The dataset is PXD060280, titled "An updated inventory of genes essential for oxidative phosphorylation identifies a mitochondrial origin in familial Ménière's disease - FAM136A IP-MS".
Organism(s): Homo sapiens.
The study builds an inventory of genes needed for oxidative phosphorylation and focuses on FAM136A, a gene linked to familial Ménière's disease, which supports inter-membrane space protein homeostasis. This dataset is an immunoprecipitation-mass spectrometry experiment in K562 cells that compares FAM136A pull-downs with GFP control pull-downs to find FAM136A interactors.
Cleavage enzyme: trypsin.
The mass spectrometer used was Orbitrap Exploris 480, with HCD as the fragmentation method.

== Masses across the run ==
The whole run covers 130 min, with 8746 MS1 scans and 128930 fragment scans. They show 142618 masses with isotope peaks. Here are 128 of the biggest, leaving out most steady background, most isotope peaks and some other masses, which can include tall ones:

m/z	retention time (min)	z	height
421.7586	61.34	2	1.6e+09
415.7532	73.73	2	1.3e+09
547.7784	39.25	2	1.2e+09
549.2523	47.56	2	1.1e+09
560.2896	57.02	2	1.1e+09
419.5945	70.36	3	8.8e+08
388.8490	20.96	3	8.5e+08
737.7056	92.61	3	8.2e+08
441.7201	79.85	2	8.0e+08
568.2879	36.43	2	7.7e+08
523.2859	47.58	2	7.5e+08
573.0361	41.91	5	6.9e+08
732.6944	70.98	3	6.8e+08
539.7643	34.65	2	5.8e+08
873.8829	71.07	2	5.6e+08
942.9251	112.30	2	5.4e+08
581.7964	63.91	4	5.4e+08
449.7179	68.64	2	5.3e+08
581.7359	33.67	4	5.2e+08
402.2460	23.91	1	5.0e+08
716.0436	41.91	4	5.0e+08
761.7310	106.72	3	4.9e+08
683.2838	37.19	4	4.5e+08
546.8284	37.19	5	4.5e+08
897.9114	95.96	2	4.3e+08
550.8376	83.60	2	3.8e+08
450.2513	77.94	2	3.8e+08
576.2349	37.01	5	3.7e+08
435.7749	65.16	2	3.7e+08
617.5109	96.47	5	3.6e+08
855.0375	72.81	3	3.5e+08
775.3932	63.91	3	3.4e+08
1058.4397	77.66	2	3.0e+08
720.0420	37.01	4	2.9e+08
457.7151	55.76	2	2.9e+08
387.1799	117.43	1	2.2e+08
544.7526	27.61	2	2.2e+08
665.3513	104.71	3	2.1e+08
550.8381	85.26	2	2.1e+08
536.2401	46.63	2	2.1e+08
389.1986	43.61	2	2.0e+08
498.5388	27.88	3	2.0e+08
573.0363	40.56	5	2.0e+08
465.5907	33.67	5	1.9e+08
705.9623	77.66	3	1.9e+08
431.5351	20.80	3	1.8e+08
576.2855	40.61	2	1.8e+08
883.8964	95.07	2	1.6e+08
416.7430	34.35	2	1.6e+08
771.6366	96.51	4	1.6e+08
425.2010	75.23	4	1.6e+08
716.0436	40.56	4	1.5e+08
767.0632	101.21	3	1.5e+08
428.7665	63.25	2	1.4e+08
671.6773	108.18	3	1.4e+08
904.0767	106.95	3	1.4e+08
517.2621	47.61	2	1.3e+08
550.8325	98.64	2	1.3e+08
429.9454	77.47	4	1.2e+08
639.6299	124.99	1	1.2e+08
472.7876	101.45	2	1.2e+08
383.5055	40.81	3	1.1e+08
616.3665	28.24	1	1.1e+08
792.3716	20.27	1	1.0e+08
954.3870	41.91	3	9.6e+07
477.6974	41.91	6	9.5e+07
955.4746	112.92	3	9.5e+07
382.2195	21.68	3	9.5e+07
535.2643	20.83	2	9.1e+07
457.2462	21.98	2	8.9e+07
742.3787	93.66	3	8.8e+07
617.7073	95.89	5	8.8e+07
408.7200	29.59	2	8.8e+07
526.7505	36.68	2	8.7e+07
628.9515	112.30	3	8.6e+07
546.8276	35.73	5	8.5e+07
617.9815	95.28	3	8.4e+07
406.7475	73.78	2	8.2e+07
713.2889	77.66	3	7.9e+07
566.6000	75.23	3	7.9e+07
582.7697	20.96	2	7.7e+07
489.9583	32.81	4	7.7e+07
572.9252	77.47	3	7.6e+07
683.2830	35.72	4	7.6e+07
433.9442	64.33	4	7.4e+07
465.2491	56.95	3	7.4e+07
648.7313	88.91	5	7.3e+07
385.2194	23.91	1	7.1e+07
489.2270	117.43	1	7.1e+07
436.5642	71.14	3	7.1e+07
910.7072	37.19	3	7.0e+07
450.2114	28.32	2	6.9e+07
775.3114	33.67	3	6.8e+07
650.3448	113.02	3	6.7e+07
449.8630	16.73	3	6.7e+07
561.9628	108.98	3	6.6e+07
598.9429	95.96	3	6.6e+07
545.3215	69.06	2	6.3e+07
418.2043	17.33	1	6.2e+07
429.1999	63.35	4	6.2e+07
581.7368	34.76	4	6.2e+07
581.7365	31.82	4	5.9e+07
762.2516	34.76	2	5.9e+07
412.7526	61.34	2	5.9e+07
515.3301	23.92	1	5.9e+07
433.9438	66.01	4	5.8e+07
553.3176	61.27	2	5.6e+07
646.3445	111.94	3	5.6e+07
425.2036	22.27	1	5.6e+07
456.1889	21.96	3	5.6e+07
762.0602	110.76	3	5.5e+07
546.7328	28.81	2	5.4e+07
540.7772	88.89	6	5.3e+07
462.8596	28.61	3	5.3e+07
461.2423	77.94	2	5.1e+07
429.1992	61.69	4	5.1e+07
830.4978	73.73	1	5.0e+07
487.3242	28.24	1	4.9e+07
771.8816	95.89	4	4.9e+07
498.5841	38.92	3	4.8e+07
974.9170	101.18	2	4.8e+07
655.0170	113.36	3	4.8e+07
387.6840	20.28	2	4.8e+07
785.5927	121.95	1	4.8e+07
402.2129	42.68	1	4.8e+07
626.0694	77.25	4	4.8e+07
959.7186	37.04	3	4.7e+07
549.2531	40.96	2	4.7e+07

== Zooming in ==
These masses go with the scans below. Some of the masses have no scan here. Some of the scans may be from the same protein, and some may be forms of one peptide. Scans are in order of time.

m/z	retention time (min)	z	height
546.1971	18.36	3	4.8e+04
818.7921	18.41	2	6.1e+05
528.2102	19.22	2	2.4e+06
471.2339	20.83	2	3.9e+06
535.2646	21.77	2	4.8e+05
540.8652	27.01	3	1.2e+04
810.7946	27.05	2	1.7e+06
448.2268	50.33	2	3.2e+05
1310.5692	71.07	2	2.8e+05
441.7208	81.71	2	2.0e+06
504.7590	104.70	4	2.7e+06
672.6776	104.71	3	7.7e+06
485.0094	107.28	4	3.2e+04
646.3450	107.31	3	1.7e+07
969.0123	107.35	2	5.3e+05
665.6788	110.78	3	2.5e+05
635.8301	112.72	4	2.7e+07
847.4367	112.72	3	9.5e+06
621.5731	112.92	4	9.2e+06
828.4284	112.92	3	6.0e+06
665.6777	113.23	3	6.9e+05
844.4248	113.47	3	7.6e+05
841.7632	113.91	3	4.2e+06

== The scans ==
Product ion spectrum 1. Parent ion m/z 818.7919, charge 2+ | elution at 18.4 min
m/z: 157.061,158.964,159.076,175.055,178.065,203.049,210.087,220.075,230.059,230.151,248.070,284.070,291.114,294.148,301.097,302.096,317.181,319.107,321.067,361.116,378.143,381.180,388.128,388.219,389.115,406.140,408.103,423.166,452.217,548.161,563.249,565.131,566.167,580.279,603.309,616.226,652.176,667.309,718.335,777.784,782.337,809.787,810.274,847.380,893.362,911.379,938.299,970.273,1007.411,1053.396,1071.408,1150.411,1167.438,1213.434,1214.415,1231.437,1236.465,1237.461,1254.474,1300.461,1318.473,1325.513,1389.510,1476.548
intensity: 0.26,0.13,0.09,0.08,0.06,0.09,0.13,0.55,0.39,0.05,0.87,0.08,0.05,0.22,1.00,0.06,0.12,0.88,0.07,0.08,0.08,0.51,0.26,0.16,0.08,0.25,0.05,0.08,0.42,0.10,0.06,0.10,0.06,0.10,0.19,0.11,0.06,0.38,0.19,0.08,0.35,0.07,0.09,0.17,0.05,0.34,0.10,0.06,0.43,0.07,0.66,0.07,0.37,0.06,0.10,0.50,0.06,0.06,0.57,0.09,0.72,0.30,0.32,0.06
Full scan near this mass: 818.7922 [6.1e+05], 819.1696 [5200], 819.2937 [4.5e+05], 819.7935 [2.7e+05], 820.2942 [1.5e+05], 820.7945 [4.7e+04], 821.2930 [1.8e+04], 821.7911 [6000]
Identified fragments: 294.148 = y2 +M(+15.99)K | 381.180 = y3 +S | 452.217 = y4 +A | 580.279 = y5 +Q | 667.309 = y6 +S | 782.337 = y7 +D | 911.379 = y8 +E | 1071.408 = y9 +C(+57.02) | 1231.437 = y10 +C(+57.02) | 616.226 = y10(2+) | 1318.473 = y11 +S | 1389.510 = y12 +A | 1476.548 = y13 +S | 248.070 = b2 +C(+57.02)S | 319.107 = b3 +A | 406.140 = b4 +S | 566.167 = b5 +C(+57.02) | 970.273 = b8 +C(+57.02)ED | 230.151 = y2-64 | 317.181 = y3-64 | 388.219 = y4-64 | 563.249 = y5-17 | 603.309 = y6-64 | 718.335 = y7-64 | 847.380 = y8-64 | 893.362 = y8-18 | 1007.411 = y9-64 | 1053.396 = y9-18 | 1167.438 = y10-64 | 1213.434 = y10-18 | 1214.415 = y10-17 | 1254.474 = y11-64 | 1300.461 = y11-18 | 1325.513 = y12-64 | 230.059 = b2-18 | 301.097 = b3-18 | 388.128 = b4-18 | 548.161 = b5-18 | 220.075 = a2 | 291.114 = a3 | 378.143 = a4 | 809.787 = parent-18(2+) | 810.274 = parent-17(2+) | 159.076 = internal SA | 321.067 = internal C(+57.02)C(+57.02) | 408.103 = internal SC(+57.02)C(+57.02)
Sequence: C(+57.02)SASC(+57.02)C(+57.02)EDSQASM(+15.99)K (secure, 99%)
From: Protein FAM136A (FAM136A, Q96C01)

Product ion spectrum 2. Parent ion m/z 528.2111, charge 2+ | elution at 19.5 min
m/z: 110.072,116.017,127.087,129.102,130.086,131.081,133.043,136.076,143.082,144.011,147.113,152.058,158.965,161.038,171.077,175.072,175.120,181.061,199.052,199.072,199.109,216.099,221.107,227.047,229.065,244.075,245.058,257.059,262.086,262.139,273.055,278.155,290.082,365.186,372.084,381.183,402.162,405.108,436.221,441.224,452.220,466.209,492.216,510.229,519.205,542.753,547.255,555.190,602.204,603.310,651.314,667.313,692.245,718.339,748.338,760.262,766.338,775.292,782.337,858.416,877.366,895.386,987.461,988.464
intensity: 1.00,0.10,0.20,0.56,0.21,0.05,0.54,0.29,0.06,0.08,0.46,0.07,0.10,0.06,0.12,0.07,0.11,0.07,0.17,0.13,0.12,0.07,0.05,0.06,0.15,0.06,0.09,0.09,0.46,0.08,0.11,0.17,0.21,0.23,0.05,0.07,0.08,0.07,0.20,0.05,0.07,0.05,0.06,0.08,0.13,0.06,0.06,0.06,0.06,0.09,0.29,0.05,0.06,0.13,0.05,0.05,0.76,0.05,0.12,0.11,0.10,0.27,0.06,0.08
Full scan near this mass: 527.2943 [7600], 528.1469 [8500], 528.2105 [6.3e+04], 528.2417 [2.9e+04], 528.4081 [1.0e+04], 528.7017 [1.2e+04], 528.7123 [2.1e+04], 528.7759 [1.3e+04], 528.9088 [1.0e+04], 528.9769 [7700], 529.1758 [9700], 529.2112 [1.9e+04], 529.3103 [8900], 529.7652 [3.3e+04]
Identified fragments: 147.113 = y1 +K | 278.155 = y2 +M | 365.186 = y3 +S | 436.221 = y4 +A | 651.314 = y6 +SQ | 766.338 = y7 +D | 895.386 = y8 +E | 290.082 = b2 +C(+57.02)E | 405.108 = b3 +D | 129.102 = y1-18 | 130.086 = y1-17 | 547.255 = y5-17 | 748.338 = y7-18 | 877.366 = y8-18 | 760.262 = b7-18 | 133.043 = a1 | 262.086 = a2 | 519.205 = parent-18(2+) | 216.099 = internal SQ | 402.162 = internal DSQA
Sequence: C(+57.02)EDSQASMK (secure, 99%)
From: Protein FAM136A (FAM136A, Q96C01)

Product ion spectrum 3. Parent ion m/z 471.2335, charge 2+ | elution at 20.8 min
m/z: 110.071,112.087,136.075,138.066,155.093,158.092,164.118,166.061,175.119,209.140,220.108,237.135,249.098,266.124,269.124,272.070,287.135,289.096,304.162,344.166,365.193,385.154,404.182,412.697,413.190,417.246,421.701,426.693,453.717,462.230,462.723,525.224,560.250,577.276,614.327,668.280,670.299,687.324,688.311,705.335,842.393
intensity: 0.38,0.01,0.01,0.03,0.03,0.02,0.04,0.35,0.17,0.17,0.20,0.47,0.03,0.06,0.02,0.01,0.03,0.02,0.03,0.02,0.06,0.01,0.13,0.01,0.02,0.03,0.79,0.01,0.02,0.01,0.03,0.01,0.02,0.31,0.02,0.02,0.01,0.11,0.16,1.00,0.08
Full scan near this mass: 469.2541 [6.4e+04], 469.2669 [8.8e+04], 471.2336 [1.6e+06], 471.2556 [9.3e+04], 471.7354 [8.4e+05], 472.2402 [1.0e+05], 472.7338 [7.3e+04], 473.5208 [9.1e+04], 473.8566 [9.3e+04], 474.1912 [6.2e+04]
Identified fragments: 175.119 = y1 +R | 304.162 = y2 +E | 417.246 = y3 +I | 577.276 = y4 +C(+57.02) | 705.335 = y5 +Q | 842.393 = y6 +H | 421.701 = y6(2+) | 237.135 = b2 +VH | 365.193 = b3 +Q | 525.224 = b4 +C(+57.02) | 158.092 = y1-17 | 287.135 = y2-17 | 560.250 = y4-17 | 687.324 = y5-18 | 688.311 = y5-17 | 344.166 = y5-18(2+) | 412.697 = y6-18(2+) | 413.190 = y6-17(2+) | 209.140 = a2 | 462.230 = parent-18(2+) | 462.723 = parent-17(2+) | 266.124 = internal HQ | 289.096 = internal QC(+57.02) | 110.071 = immonium H | 112.087 = immonium R-17
Sequence: VHQC(+57.02)IER (secure, 99%)
From: Protein FAM136A (FAM136A, Q96C01)

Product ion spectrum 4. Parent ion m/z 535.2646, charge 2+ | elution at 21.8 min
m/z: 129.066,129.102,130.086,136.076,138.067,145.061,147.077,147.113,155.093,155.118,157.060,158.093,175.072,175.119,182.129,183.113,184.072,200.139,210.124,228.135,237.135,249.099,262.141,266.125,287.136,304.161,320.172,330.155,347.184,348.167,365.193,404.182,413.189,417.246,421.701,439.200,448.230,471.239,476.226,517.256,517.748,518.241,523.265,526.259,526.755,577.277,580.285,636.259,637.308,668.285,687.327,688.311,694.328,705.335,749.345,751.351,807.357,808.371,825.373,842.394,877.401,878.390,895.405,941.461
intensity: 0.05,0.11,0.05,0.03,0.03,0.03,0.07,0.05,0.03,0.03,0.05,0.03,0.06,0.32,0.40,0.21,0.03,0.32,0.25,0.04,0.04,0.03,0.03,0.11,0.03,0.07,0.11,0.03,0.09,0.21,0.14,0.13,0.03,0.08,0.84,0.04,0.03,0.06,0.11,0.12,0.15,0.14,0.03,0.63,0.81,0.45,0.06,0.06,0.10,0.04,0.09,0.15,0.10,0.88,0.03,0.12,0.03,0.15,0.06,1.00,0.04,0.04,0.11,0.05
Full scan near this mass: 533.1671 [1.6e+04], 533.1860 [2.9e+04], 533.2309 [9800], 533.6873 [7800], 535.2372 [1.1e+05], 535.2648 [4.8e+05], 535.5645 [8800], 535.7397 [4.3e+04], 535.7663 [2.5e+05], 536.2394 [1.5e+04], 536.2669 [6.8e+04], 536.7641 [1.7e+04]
Compared with scan 3, the neutral mass is about 128.06 Da heavier. The peaks in common include that scan's y1, y2, y3, y4, y5, y6 and y6(2+). Shifted by that mass: that scan's b2 to 365.193 (b3 here).
Identified fragments: 175.119 = y1 +R | 304.161 = y2 +E | 417.246 = y3 +I | 577.277 = y4 +C(+57.02) | 705.335 = y5 +Q | 842.394 = y6 +H | 421.701 = y6(2+) | 941.461 = y7 +V | 471.239 = y7(2+) | 228.135 = b2 +QV | 365.193 = b3 +H | 895.405 = b7 | 158.093 = y1-17 | 287.136 = y2-17 | 687.327 = y5-18 | 688.311 = y5-17 | 825.373 = y6-17 | 413.189 = y6-17(2+) | 210.124 = b2-18 | 347.184 = b3-18 | 348.167 = b3-17 | 476.226 = b4-17 | 636.259 = b5-17 | 749.345 = b6-17 | 877.401 = b7-18 | 878.390 = b7-17 | 439.200 = b7-18(2+) | 200.139 = a2 | 526.259 = parent-18(2+) | 526.755 = parent-17(2+) | 237.135 = internal VH | 266.125 = internal HQ
Sequence: QVHQC(+57.02)IER (secure, 99%)
From: Protein FAM136A (FAM136A, Q96C01)

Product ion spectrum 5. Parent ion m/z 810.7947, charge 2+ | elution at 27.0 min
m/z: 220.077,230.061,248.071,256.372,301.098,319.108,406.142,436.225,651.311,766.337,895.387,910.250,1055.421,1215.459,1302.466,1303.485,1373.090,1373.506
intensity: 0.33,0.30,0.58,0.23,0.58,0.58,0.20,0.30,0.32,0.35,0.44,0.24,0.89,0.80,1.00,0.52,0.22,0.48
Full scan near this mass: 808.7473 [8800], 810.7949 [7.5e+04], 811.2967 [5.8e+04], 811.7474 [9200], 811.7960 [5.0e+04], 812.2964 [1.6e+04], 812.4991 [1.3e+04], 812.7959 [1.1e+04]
Relative to scan 1, the neutral mass is about 15.99 Da lighter. Shared peaks include scan 1's b2, b3 and b4. Shifted by that mass: that scan's y4 to 436.225, y6 to 651.311, y7 to 766.337, y8 to 895.387, y9 to 1055.421.
Identified fragments: 436.225 = y4 | 651.311 = y6 +SQ | 766.337 = y7 +D | 895.387 = y8 +E | 1055.421 = y9 +C(+57.02) | 1215.459 = y10 +C(+57.02) | 1302.466 = y11 +S | 1373.506 = y12 +A | 248.071 = b2 +C(+57.02)S | 319.108 = b3 +A | 406.142 = b4 +S | 230.061 = b2-18 | 301.098 = b3-18 | 220.077 = a2
Sequence: C(+57.02)SASC(+57.02)C(+57.02)EDSQASMK (secure, 99%)
From: Protein FAM136A (FAM136A, Q96C01)

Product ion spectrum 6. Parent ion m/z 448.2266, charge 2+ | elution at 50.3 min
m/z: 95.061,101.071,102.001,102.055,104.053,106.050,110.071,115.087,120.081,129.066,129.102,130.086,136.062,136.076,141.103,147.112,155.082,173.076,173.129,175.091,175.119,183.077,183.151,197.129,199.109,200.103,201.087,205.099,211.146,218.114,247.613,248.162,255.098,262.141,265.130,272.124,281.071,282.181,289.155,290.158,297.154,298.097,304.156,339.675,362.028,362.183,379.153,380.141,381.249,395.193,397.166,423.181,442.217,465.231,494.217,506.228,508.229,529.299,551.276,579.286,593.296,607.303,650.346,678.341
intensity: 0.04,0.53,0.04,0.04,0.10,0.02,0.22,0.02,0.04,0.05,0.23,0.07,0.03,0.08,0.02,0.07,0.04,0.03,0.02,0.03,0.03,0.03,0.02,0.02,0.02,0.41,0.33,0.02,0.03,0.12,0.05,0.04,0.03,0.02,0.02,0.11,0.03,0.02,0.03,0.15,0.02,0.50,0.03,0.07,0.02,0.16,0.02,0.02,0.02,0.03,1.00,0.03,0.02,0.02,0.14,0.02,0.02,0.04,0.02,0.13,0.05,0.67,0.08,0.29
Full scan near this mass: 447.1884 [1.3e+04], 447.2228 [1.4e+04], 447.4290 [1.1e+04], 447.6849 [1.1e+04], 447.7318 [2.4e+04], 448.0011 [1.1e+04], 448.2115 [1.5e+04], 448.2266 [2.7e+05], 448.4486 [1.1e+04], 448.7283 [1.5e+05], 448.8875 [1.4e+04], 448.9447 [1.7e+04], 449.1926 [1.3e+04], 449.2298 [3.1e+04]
Identified fragments: 218.114 = y2 +QA | 289.155 = y3 +A | 298.097 = b2 +C(+57.02)H | 397.166 = b3 +V | 494.217 = b4 +P | 247.613 = b4(2+) | 607.303 = b5 +L | 304.156 = b5(2+) | 678.341 = b6 +A | 339.675 = b6(2+) | 200.103 = y2-18 | 201.087 = y2-17 | 272.124 = y3-17 | 379.153 = b3-18 | 395.193 = b7-17(2+) | 650.346 = a6 | 183.151 = internal PL-28 | 197.129 = internal VP | 211.146 = internal PL | 282.181 = internal PLA | 381.249 = internal VPLA | 101.071 = immonium Q | 110.071 = immonium H
Sequence: C(+57.02)HVPLAQA (probable, 95%)
From: Protein FAM136A (FAM136A, Q96C01)

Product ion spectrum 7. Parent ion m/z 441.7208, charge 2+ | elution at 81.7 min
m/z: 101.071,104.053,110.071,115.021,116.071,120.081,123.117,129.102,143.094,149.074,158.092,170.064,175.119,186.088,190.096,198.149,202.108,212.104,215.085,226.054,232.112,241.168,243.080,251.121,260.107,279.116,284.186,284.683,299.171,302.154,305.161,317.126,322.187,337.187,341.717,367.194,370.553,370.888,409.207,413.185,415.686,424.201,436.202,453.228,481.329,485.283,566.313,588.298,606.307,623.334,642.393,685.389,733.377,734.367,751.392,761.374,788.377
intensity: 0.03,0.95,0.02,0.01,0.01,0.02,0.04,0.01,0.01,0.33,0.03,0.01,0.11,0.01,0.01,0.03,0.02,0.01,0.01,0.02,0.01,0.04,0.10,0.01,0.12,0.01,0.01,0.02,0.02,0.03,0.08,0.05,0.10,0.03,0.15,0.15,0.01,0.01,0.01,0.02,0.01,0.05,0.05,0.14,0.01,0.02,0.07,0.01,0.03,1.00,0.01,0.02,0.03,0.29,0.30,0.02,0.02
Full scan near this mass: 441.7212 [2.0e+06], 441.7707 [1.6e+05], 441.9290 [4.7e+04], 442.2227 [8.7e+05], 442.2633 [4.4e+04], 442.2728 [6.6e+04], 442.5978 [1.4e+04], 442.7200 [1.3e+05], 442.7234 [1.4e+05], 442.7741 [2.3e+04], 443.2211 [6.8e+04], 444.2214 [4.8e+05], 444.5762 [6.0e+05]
Identified fragments: 175.119 = y1 +R | 322.187 = y2 +F | 453.228 = y3 +M | 566.313 = y4 +L | 623.334 = y5 +G | 751.392 = y6 +Q | 260.107 = b2 +MQ | 317.126 = b3 +G | 158.092 = y1-17 | 305.161 = y2-17 | 436.202 = y3-17 | 606.307 = y5-17 | 734.367 = y6-17 | 243.080 = b2-17 | 413.185 = b4-17 | 232.112 = a2 | 186.088 = internal QG | 251.121 = internal MF-28 | 279.116 = internal MF | 299.171 = internal QGL | 302.154 = internal GLM | 101.071 = immonium Q | 104.053 = immonium M | 120.081 = immonium F
Sequence: MQGLMFR (secure, 99%)
From: Protein FAM136A (FAM136A, Q96C01)

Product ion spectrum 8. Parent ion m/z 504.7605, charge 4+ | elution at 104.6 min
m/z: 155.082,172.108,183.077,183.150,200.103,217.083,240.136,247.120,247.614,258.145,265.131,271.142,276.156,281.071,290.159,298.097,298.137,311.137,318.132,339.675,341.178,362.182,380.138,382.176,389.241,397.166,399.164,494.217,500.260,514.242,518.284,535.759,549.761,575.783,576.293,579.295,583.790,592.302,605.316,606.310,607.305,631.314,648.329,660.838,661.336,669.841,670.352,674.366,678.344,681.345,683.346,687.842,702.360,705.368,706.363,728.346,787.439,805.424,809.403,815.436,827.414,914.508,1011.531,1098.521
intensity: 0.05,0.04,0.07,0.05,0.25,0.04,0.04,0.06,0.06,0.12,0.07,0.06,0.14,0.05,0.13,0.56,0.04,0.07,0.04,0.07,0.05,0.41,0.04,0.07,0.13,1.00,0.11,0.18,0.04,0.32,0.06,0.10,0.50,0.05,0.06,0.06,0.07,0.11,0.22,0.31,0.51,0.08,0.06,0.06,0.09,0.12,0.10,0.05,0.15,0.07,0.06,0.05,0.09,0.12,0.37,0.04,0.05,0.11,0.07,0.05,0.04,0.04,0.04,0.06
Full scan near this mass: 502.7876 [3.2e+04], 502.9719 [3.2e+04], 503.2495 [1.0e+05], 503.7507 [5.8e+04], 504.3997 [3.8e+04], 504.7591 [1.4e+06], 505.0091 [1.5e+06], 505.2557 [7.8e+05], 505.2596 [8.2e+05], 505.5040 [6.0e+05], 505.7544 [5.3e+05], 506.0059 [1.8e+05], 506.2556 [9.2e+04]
Identified fragments: no ion series assigned
Sequence: not identified

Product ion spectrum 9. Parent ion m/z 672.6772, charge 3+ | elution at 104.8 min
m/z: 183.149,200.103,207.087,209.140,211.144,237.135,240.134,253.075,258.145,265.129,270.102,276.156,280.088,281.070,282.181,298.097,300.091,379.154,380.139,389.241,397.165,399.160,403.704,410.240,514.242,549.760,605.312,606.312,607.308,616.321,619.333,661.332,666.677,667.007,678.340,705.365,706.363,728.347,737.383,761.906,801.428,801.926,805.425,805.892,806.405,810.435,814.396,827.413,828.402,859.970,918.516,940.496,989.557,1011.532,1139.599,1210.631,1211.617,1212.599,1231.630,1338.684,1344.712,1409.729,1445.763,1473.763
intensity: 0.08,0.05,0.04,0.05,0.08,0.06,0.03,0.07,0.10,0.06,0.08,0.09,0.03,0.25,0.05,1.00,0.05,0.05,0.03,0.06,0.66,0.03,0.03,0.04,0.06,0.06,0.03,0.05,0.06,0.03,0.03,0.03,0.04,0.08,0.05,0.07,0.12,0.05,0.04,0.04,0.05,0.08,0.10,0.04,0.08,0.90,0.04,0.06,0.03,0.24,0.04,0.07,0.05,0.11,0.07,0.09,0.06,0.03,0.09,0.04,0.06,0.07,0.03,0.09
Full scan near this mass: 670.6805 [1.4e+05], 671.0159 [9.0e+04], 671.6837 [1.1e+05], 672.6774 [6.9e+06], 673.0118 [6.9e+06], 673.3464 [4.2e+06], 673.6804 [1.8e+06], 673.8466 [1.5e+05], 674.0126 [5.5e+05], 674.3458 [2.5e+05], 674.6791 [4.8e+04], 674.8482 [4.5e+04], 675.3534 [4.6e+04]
Identified fragments: no ion series assigned
Sequence: none found

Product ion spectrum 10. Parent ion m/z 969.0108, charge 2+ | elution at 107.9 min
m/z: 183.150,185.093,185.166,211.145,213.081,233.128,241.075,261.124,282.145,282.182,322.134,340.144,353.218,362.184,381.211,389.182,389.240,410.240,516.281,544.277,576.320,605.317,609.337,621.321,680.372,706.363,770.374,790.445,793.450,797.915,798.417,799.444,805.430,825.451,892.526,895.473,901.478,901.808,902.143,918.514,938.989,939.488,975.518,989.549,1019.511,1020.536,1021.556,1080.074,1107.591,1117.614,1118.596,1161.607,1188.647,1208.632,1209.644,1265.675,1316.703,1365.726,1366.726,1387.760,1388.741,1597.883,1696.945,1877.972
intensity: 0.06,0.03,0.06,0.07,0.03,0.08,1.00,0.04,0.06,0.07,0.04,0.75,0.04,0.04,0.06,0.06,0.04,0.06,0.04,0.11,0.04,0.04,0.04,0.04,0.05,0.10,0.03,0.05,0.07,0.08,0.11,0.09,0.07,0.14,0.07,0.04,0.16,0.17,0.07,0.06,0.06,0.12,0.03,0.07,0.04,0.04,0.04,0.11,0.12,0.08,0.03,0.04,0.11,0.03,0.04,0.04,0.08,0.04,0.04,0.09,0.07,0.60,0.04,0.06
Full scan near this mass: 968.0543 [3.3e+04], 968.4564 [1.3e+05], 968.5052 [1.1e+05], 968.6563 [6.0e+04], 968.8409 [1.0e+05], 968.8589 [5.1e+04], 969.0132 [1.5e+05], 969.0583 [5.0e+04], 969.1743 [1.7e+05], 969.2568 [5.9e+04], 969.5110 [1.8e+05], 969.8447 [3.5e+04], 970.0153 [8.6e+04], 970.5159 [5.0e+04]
Identified fragments: 389.240 = y3 +LEK | 605.317 = y5 +SE | 706.363 = y6 +T | 805.430 = y7 +V | 918.514 = y8 +L | 989.549 = y9 +A | 1117.614 = y10 +Q | 1188.647 = y11 +A | 1316.703 = y12 +Q | 1597.883 = y15 +PLA | 799.444 = y15(2+) | 1696.945 = y16 +V | 241.075 = b2 +CH | 340.144 = b3 +V | 621.321 = b6 +PLA | 1019.511 = b10 | 790.445 = y15-18(2+) | 322.134 = b3-18 | 213.081 = a2 | 183.150 = internal PL-28 | 211.145 = internal PL | 282.182 = internal PLA | 410.240 = internal PLAQ | 609.337 = internal PLAQAQ
Sequence: CHVPLAQAQALVTSELEK (secure, 99%)
From: Protein FAM136A (FAM136A, Q96C01)

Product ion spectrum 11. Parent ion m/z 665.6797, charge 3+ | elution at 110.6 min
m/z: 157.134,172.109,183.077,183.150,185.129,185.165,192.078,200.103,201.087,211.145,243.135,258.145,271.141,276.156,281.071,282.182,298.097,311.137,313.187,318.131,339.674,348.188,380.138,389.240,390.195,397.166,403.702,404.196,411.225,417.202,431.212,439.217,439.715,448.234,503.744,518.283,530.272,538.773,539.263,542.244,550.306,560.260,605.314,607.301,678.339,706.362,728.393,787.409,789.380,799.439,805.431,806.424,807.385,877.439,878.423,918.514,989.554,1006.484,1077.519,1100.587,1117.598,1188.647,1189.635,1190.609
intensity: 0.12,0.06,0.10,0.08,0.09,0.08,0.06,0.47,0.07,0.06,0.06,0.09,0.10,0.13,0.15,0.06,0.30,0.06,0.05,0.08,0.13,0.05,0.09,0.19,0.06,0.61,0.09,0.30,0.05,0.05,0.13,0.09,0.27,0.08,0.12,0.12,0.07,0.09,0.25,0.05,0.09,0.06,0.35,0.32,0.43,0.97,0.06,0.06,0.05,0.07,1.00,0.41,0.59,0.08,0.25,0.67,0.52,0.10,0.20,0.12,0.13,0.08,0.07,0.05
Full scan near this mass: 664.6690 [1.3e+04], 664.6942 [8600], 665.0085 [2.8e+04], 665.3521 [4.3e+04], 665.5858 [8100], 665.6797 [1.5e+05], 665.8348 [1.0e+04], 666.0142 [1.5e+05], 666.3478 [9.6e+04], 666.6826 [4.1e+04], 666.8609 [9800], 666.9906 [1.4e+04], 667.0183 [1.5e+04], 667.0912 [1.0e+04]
Compared with scan 10, this peptide measures about 58.01 Da heavier. Shared peaks include that scan's y3, y5, y6, y7, y8, y9 and y11. Shifted by that mass: that scan's b10 to 1077.519.
Identified fragments: 276.156 = y2 +EK | 389.240 = y3 +L | 518.283 = y4 +E | 605.314 = y5 +S | 706.362 = y6 +T | 805.431 = y7 +V | 918.514 = y8 +L | 989.554 = y9 +A | 1188.647 = y11 +AQ | 298.097 = b2 +C(+57.02)H | 397.166 = b3 +V | 607.301 = b5 +PL | 678.339 = b6 +A | 339.674 = b6(2+) | 807.385 = b7 +Q(+0.98) | 404.196 = b7(2+) | 878.423 = b8 +A | 439.715 = b8(2+) | 1006.484 = b9 +Q | 503.744 = b9(2+) | 1077.519 = b10 +A | 539.263 = b10(2+) | 1190.609 = b11 +L | 258.145 = y2-18 | 1100.587 = y10-17 | 550.306 = y10-18(2+) | 789.380 = b7-18 | 157.134 = internal LA-28 | 172.109 = internal AQ-28 | 183.150 = internal PL-28 | 185.129 = internal LA | 200.103 = internal AQ | 201.087 = internal AQ(+0.98) | 211.145 = internal PL | 243.135 = internal EL | 271.141 = internal AQA | 282.182 = internal PLA | 313.187 = internal QAL | 318.131 = internal TSE | 411.225 = internal PLAQ(+0.98) | 417.202 = internal VTSE | 431.212 = internal TSEL
Sequence: C(+57.02)HVPLAQ(+0.98)AQALVTSELEK (secure, 99%)
From: Protein FAM136A (FAM136A, Q96C01)

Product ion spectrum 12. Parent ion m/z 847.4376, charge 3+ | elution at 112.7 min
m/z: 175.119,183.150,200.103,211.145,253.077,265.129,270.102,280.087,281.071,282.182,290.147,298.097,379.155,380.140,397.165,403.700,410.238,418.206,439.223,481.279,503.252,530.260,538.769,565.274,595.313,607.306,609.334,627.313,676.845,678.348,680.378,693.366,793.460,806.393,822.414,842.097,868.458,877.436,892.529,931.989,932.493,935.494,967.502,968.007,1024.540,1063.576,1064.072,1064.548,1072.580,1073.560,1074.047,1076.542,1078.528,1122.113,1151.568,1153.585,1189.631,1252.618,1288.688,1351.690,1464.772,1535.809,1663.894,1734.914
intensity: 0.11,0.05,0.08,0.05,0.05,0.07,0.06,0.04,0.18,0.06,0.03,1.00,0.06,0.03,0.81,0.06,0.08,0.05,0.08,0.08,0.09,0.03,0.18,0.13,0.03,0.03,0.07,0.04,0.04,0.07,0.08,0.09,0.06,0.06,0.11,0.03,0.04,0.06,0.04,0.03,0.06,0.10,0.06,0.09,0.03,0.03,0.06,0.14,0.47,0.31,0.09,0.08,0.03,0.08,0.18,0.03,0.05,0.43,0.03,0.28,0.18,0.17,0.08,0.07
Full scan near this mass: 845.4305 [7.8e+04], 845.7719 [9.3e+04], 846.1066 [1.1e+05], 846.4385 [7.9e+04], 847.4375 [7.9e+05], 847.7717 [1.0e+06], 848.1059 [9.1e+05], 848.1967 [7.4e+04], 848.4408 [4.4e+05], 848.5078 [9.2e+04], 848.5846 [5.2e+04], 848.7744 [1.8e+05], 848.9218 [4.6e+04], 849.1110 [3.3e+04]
Relative to scan 6, this peptide measures about 1644.85 Da heavier. Shared peaks include scan 6's b2, b3, b5 and b6.
Identified fragments: 175.119 = y1 +R | 290.147 = y2 +D | 418.206 = y3 +Q | 565.274 = y4 +F | 693.366 = y5 +K | 822.414 = y6 +E | 935.494 = y7 +L | 1064.548 = y8 +E | 1151.568 = y9 +S | 1252.618 = y10 +T | 1351.690 = y11 +V | 1464.772 = y12 +L | 1535.809 = y13 +A | 1663.894 = y14 +Q | 1734.914 = y15 +A | 931.989 = y16(2+) +Q | 967.502 = y17(2+) +A | 1072.580 = y19(2+) +PL | 1122.113 = y20(2+) +V | 298.097 = b2 +C(+57.02)H | 397.165 = b3 +V | 607.306 = b5 +PL | 678.348 = b6 +A | 806.393 = b7 +Q | 403.700 = b7(2+) | 877.436 = b8 +A | 439.223 = b8(2+) | 503.252 = b9(2+) +Q | 1076.542 = b10 +A | 538.769 = b10(2+) | 1189.631 = b11 +L | 595.313 = b11(2+) | 1288.688 = b12 +V | 1063.576 = y19-18(2+) | 1064.072 = y19-17(2+) | 280.087 = b2-18 | 379.155 = b3-18 | 530.260 = b10-17(2+) | 270.102 = a2 | 183.150 = internal PL-28 | 200.103 = internal AQ | 211.145 = internal PL | 282.182 = internal PLA | 410.238 = internal PLAQ | 481.279 = internal PLAQA | 609.334 = internal PLAQAQ | 932.493 = y16(2+) 13C | 968.007 = y17(2+) 13C
Sequence: C(+57.02)HVPLAQAQALVTSELEKFQDR (secure, 99%)
From: Protein FAM136A (FAM136A, Q96C01)

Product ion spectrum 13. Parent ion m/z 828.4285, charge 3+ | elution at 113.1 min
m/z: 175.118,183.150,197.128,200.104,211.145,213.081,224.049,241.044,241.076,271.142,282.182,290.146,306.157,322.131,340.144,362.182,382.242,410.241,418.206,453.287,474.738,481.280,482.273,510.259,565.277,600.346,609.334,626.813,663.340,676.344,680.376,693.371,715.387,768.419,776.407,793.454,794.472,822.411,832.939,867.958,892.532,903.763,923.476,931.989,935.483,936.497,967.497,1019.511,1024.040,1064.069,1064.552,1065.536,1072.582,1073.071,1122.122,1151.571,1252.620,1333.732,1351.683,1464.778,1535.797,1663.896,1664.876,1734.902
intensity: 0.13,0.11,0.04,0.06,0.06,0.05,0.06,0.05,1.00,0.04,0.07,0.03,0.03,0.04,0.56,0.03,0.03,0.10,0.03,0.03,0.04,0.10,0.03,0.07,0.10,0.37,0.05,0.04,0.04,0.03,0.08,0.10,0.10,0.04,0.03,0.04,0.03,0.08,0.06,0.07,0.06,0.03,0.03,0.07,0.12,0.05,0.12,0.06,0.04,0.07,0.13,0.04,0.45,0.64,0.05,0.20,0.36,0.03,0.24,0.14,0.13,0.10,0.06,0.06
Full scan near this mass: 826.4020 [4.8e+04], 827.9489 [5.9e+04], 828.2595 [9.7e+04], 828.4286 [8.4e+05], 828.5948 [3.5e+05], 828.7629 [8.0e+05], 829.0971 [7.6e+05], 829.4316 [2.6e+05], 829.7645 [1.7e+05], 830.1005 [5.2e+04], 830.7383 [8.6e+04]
Against scan 12, the neutral mass is about 57.03 Da lighter. Recurring here: scan 12's y12, y13, y14, y15, y16(2+), y17(2+), y19(2+) and y20(2+). Shifted by that mass, divided by the ion's charge: scan 12's b2 to 241.076, b3 to 340.144, b9(2+) to 474.738, b10 to 1019.511, b10(2+) to 510.259.
Identified fragments: 175.118 = y1 +R | 290.146 = y2 +D | 418.206 = y3 +Q | 565.277 = y4 +F | 693.371 = y5 +K | 822.411 = y6 +E | 935.483 = y7 +L | 1064.552 = y8 +E | 1151.571 = y9 +S | 1252.620 = y10 +T | 626.813 = y10(2+) | 1351.683 = y11 +V | 676.344 = y11(2+) | 1464.778 = y12 +L | 1535.797 = y13 +A | 768.419 = y13(2+) | 1663.896 = y14 +Q | 1734.902 = y15 +A | 867.958 = y15(2+) | 931.989 = y16(2+) +Q | 967.497 = y17(2+) +A | 1024.040 = y18(2+) +L | 1072.582 = y19(2+) +P | 715.387 = y19(3+) | 1122.122 = y20(2+) +V | 241.076 = b2 +CH | 340.144 = b3 +V | 474.738 = b9(2+) | 1019.511 = b10 +A | 510.259 = b10(2+) | 923.476 = y16-17(2+) | 1064.069 = y19-17(2+) | 322.131 = b3-18 | 213.081 = a2 | 183.150 = internal PL-28 | 197.128 = internal VP | 200.104 = internal AQ | 211.145 = internal PL | 271.142 = internal AQA | 282.182 = internal PLA | 410.241 = internal PLAQ | 481.280 = internal PLAQA | 609.334 = internal PLAQAQ
Sequence: CHVPLAQAQALVTSELEKFQDR (secure, 99%)
From: Protein FAM136A (FAM136A, Q96C01)

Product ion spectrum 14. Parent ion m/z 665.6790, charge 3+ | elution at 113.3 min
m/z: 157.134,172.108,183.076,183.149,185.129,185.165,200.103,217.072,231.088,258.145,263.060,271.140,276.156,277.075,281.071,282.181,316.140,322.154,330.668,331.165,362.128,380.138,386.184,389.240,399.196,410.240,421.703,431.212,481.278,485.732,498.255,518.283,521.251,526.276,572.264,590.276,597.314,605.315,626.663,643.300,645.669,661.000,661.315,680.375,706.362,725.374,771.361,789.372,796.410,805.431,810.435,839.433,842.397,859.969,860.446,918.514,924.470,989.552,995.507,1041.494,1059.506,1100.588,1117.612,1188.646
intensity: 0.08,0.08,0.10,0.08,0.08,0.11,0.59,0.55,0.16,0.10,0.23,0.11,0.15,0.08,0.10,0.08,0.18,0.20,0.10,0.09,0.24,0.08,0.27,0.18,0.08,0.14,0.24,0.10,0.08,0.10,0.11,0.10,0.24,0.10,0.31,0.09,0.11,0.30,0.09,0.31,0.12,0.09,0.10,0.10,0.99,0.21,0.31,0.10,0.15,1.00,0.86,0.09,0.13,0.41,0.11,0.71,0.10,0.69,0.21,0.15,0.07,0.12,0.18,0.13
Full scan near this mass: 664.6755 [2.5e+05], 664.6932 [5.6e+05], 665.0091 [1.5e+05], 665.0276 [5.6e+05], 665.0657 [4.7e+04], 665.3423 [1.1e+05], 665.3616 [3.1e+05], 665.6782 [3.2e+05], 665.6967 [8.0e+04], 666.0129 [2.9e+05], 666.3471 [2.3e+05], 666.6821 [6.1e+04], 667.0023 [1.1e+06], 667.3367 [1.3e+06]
The same precursor as scan 11, but 3 min later. Recurring here: that scan's y3, y4, y5, y6, y7, y8, y9 and y11.
Identified fragments: 276.156 = y2 +EK | 389.240 = y3 +L | 518.283 = y4 +E | 605.315 = y5 +S | 706.362 = y6 +T | 805.431 = y7 +V | 918.514 = y8 +L | 989.552 = y9 +A | 1117.612 = y10 +Q | 1188.646 = y11 +A | 860.446 = b16(2+) | 258.145 = y2-18 | 1100.588 = y10-17 | 330.668 = b6-18(2+) | 789.372 = b7-18 | 1059.506 = b10-18 | 271.140 = internal AQA | 282.181 = internal PLA | 431.212 = internal TSEL
Sequence: C(+57.02)HVPLAQ(+0.98)AQALVTSELEK (uncertain, 50%); or C(+57.02)HVPLAQAQALVTSELEK via the M+1 peak (uncertain, 45%)
From: Protein FAM136A (FAM136A, Q96C01)

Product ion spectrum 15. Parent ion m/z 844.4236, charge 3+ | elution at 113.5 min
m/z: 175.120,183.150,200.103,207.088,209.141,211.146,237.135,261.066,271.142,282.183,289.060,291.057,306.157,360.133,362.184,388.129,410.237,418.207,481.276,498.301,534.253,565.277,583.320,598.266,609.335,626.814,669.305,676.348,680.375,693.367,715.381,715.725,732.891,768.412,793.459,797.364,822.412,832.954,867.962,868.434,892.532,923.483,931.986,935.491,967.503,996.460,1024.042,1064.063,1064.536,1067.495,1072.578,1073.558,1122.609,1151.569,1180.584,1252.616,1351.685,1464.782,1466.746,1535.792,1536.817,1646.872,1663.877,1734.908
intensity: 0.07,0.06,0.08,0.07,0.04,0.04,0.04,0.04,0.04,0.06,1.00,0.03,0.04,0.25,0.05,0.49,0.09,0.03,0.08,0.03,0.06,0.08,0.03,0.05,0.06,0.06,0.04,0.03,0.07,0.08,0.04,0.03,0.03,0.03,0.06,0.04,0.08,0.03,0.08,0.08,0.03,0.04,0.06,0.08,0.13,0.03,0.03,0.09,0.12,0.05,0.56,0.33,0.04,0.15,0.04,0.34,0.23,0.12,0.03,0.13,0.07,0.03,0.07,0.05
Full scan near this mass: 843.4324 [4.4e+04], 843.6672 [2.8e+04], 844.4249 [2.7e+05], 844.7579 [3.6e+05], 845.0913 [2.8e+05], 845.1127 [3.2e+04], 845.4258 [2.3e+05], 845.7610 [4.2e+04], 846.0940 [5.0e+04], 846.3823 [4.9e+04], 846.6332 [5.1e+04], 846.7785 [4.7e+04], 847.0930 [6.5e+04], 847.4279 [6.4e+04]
Against scan 12, this peptide measures about 9.04 Da lighter. Recurring here: that scan's y11, y12, y13, y14, y15, y16(2+), y17(2+) and y19(2+). Shifted by that mass: that scan's b2 to 289.060, b3 to 388.129, b5 to 598.266, b6 to 669.305, b7 to 797.364.
Identified fragments: 175.120 = y1 +R | 418.207 = y3 +QD | 565.277 = y4 +F | 693.367 = y5 +K | 822.412 = y6 +E | 935.491 = y7 +L | 1064.536 = y8 +E | 1151.569 = y9 +S | 1252.616 = y10 +T | 626.814 = y10(2+) | 1351.685 = y11 +V | 676.348 = y11(2+) | 1464.782 = y12 +L | 732.891 = y12(2+) | 1535.792 = y13 +A | 768.412 = y13(2+) | 1663.877 = y14 +Q | 1734.908 = y15 +A | 867.962 = y15(2+) | 931.986 = y16(2+) +Q | 967.503 = y17(2+) +A | 1024.042 = y18(2+) +L | 1072.578 = y19(2+) +P | 715.381 = y19(3+) | 289.060 = b2 +C(+47.98)H | 388.129 = b3 +V | 598.266 = b5 +PL | 669.305 = b6 +A | 797.364 = b7 +Q | 996.460 = b9 +AQ | 1067.495 = b10 +A | 534.253 = b10(2+) | 1180.584 = b11 +L | 923.483 = y16-17(2+) | 1064.063 = y19-17(2+) | 261.066 = a2 | 360.133 = a3 | 183.150 = internal PL-28 | 200.103 = internal AQ | 209.141 = internal HV-28 | 211.146 = internal PL | 237.135 = internal HV | 271.142 = internal AQA | 282.183 = internal PLA | 481.276 = internal PLAQA | 609.335 = internal PLAQAQ
Sequence: C(+47.98)HVPLAQAQALVTSELEKFQDR (probable, 90%)
From: Protein FAM136A (FAM136A, Q96C01)

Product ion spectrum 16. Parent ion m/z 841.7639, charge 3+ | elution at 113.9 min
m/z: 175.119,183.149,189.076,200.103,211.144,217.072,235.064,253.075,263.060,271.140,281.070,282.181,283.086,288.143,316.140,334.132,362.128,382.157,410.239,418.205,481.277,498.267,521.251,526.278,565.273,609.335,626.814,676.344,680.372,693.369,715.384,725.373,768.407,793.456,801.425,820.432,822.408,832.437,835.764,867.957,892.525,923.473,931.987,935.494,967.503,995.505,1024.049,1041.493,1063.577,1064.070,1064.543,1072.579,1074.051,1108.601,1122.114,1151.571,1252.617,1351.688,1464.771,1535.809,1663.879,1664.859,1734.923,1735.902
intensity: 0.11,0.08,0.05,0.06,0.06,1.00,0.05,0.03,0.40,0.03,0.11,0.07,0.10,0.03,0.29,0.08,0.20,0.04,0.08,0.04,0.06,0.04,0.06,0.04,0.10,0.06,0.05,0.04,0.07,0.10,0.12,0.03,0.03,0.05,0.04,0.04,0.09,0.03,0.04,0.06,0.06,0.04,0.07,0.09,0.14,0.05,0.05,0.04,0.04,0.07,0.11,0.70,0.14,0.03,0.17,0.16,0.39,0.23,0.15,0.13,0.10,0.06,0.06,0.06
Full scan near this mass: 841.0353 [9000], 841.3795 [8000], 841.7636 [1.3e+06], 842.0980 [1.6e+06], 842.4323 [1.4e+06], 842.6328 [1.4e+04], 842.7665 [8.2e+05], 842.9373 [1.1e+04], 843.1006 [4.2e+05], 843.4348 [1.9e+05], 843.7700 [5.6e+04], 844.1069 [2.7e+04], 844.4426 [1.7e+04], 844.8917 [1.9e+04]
Identified fragments: no ion series assigned
Sequence: no confident match

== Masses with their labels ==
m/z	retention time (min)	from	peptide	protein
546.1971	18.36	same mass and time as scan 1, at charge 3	C(+57.02)SASC(+57.02)C(+57.02)EDSQASM(+15.99)K	FAM136A
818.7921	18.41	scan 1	C(+57.02)SASC(+57.02)C(+57.02)EDSQASM(+15.99)K	FAM136A
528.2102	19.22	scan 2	C(+57.02)EDSQASMK	FAM136A
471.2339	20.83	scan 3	VHQC(+57.02)IER	FAM136A
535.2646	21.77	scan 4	QVHQC(+57.02)IER	FAM136A
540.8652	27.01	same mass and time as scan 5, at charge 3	C(+57.02)SASC(+57.02)C(+57.02)EDSQASMK	FAM136A
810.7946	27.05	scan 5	C(+57.02)SASC(+57.02)C(+57.02)EDSQASMK	FAM136A
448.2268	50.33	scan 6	C(+57.02)HVPLAQA	FAM136A
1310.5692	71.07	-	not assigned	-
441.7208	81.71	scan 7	MQGLMFR	FAM136A
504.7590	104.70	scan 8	not assigned	-
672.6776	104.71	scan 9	not assigned	-
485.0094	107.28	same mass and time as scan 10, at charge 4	CHVPLAQAQALVTSELEK	FAM136A
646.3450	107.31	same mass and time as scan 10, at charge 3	CHVPLAQAQALVTSELEK	FAM136A
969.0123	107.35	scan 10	CHVPLAQAQALVTSELEK	FAM136A
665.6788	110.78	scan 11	C(+57.02)HVPLAQ(+0.98)AQALVTSELEK	FAM136A
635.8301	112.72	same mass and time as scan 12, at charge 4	C(+57.02)HVPLAQAQALVTSELEKFQDR	FAM136A
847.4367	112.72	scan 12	C(+57.02)HVPLAQAQALVTSELEKFQDR	FAM136A
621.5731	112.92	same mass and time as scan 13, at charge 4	CHVPLAQAQALVTSELEKFQDR	FAM136A
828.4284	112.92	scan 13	CHVPLAQAQALVTSELEKFQDR	FAM136A
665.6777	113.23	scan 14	C(+57.02)HVPLAQ(+0.98)AQALVTSELEK (uncertain)	FAM136A
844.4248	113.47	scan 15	C(+47.98)HVPLAQAQALVTSELEKFQDR	FAM136A
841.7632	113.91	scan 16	not assigned	-

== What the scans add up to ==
- Scans 1, 2, 3, 4, 5, 6, 7, 10, 11, 12, 13, 14 and 15: 8 peptides of Protein FAM136A (FAM136A, Q96C01). These scans cover residues 28-78 of its 138 residues.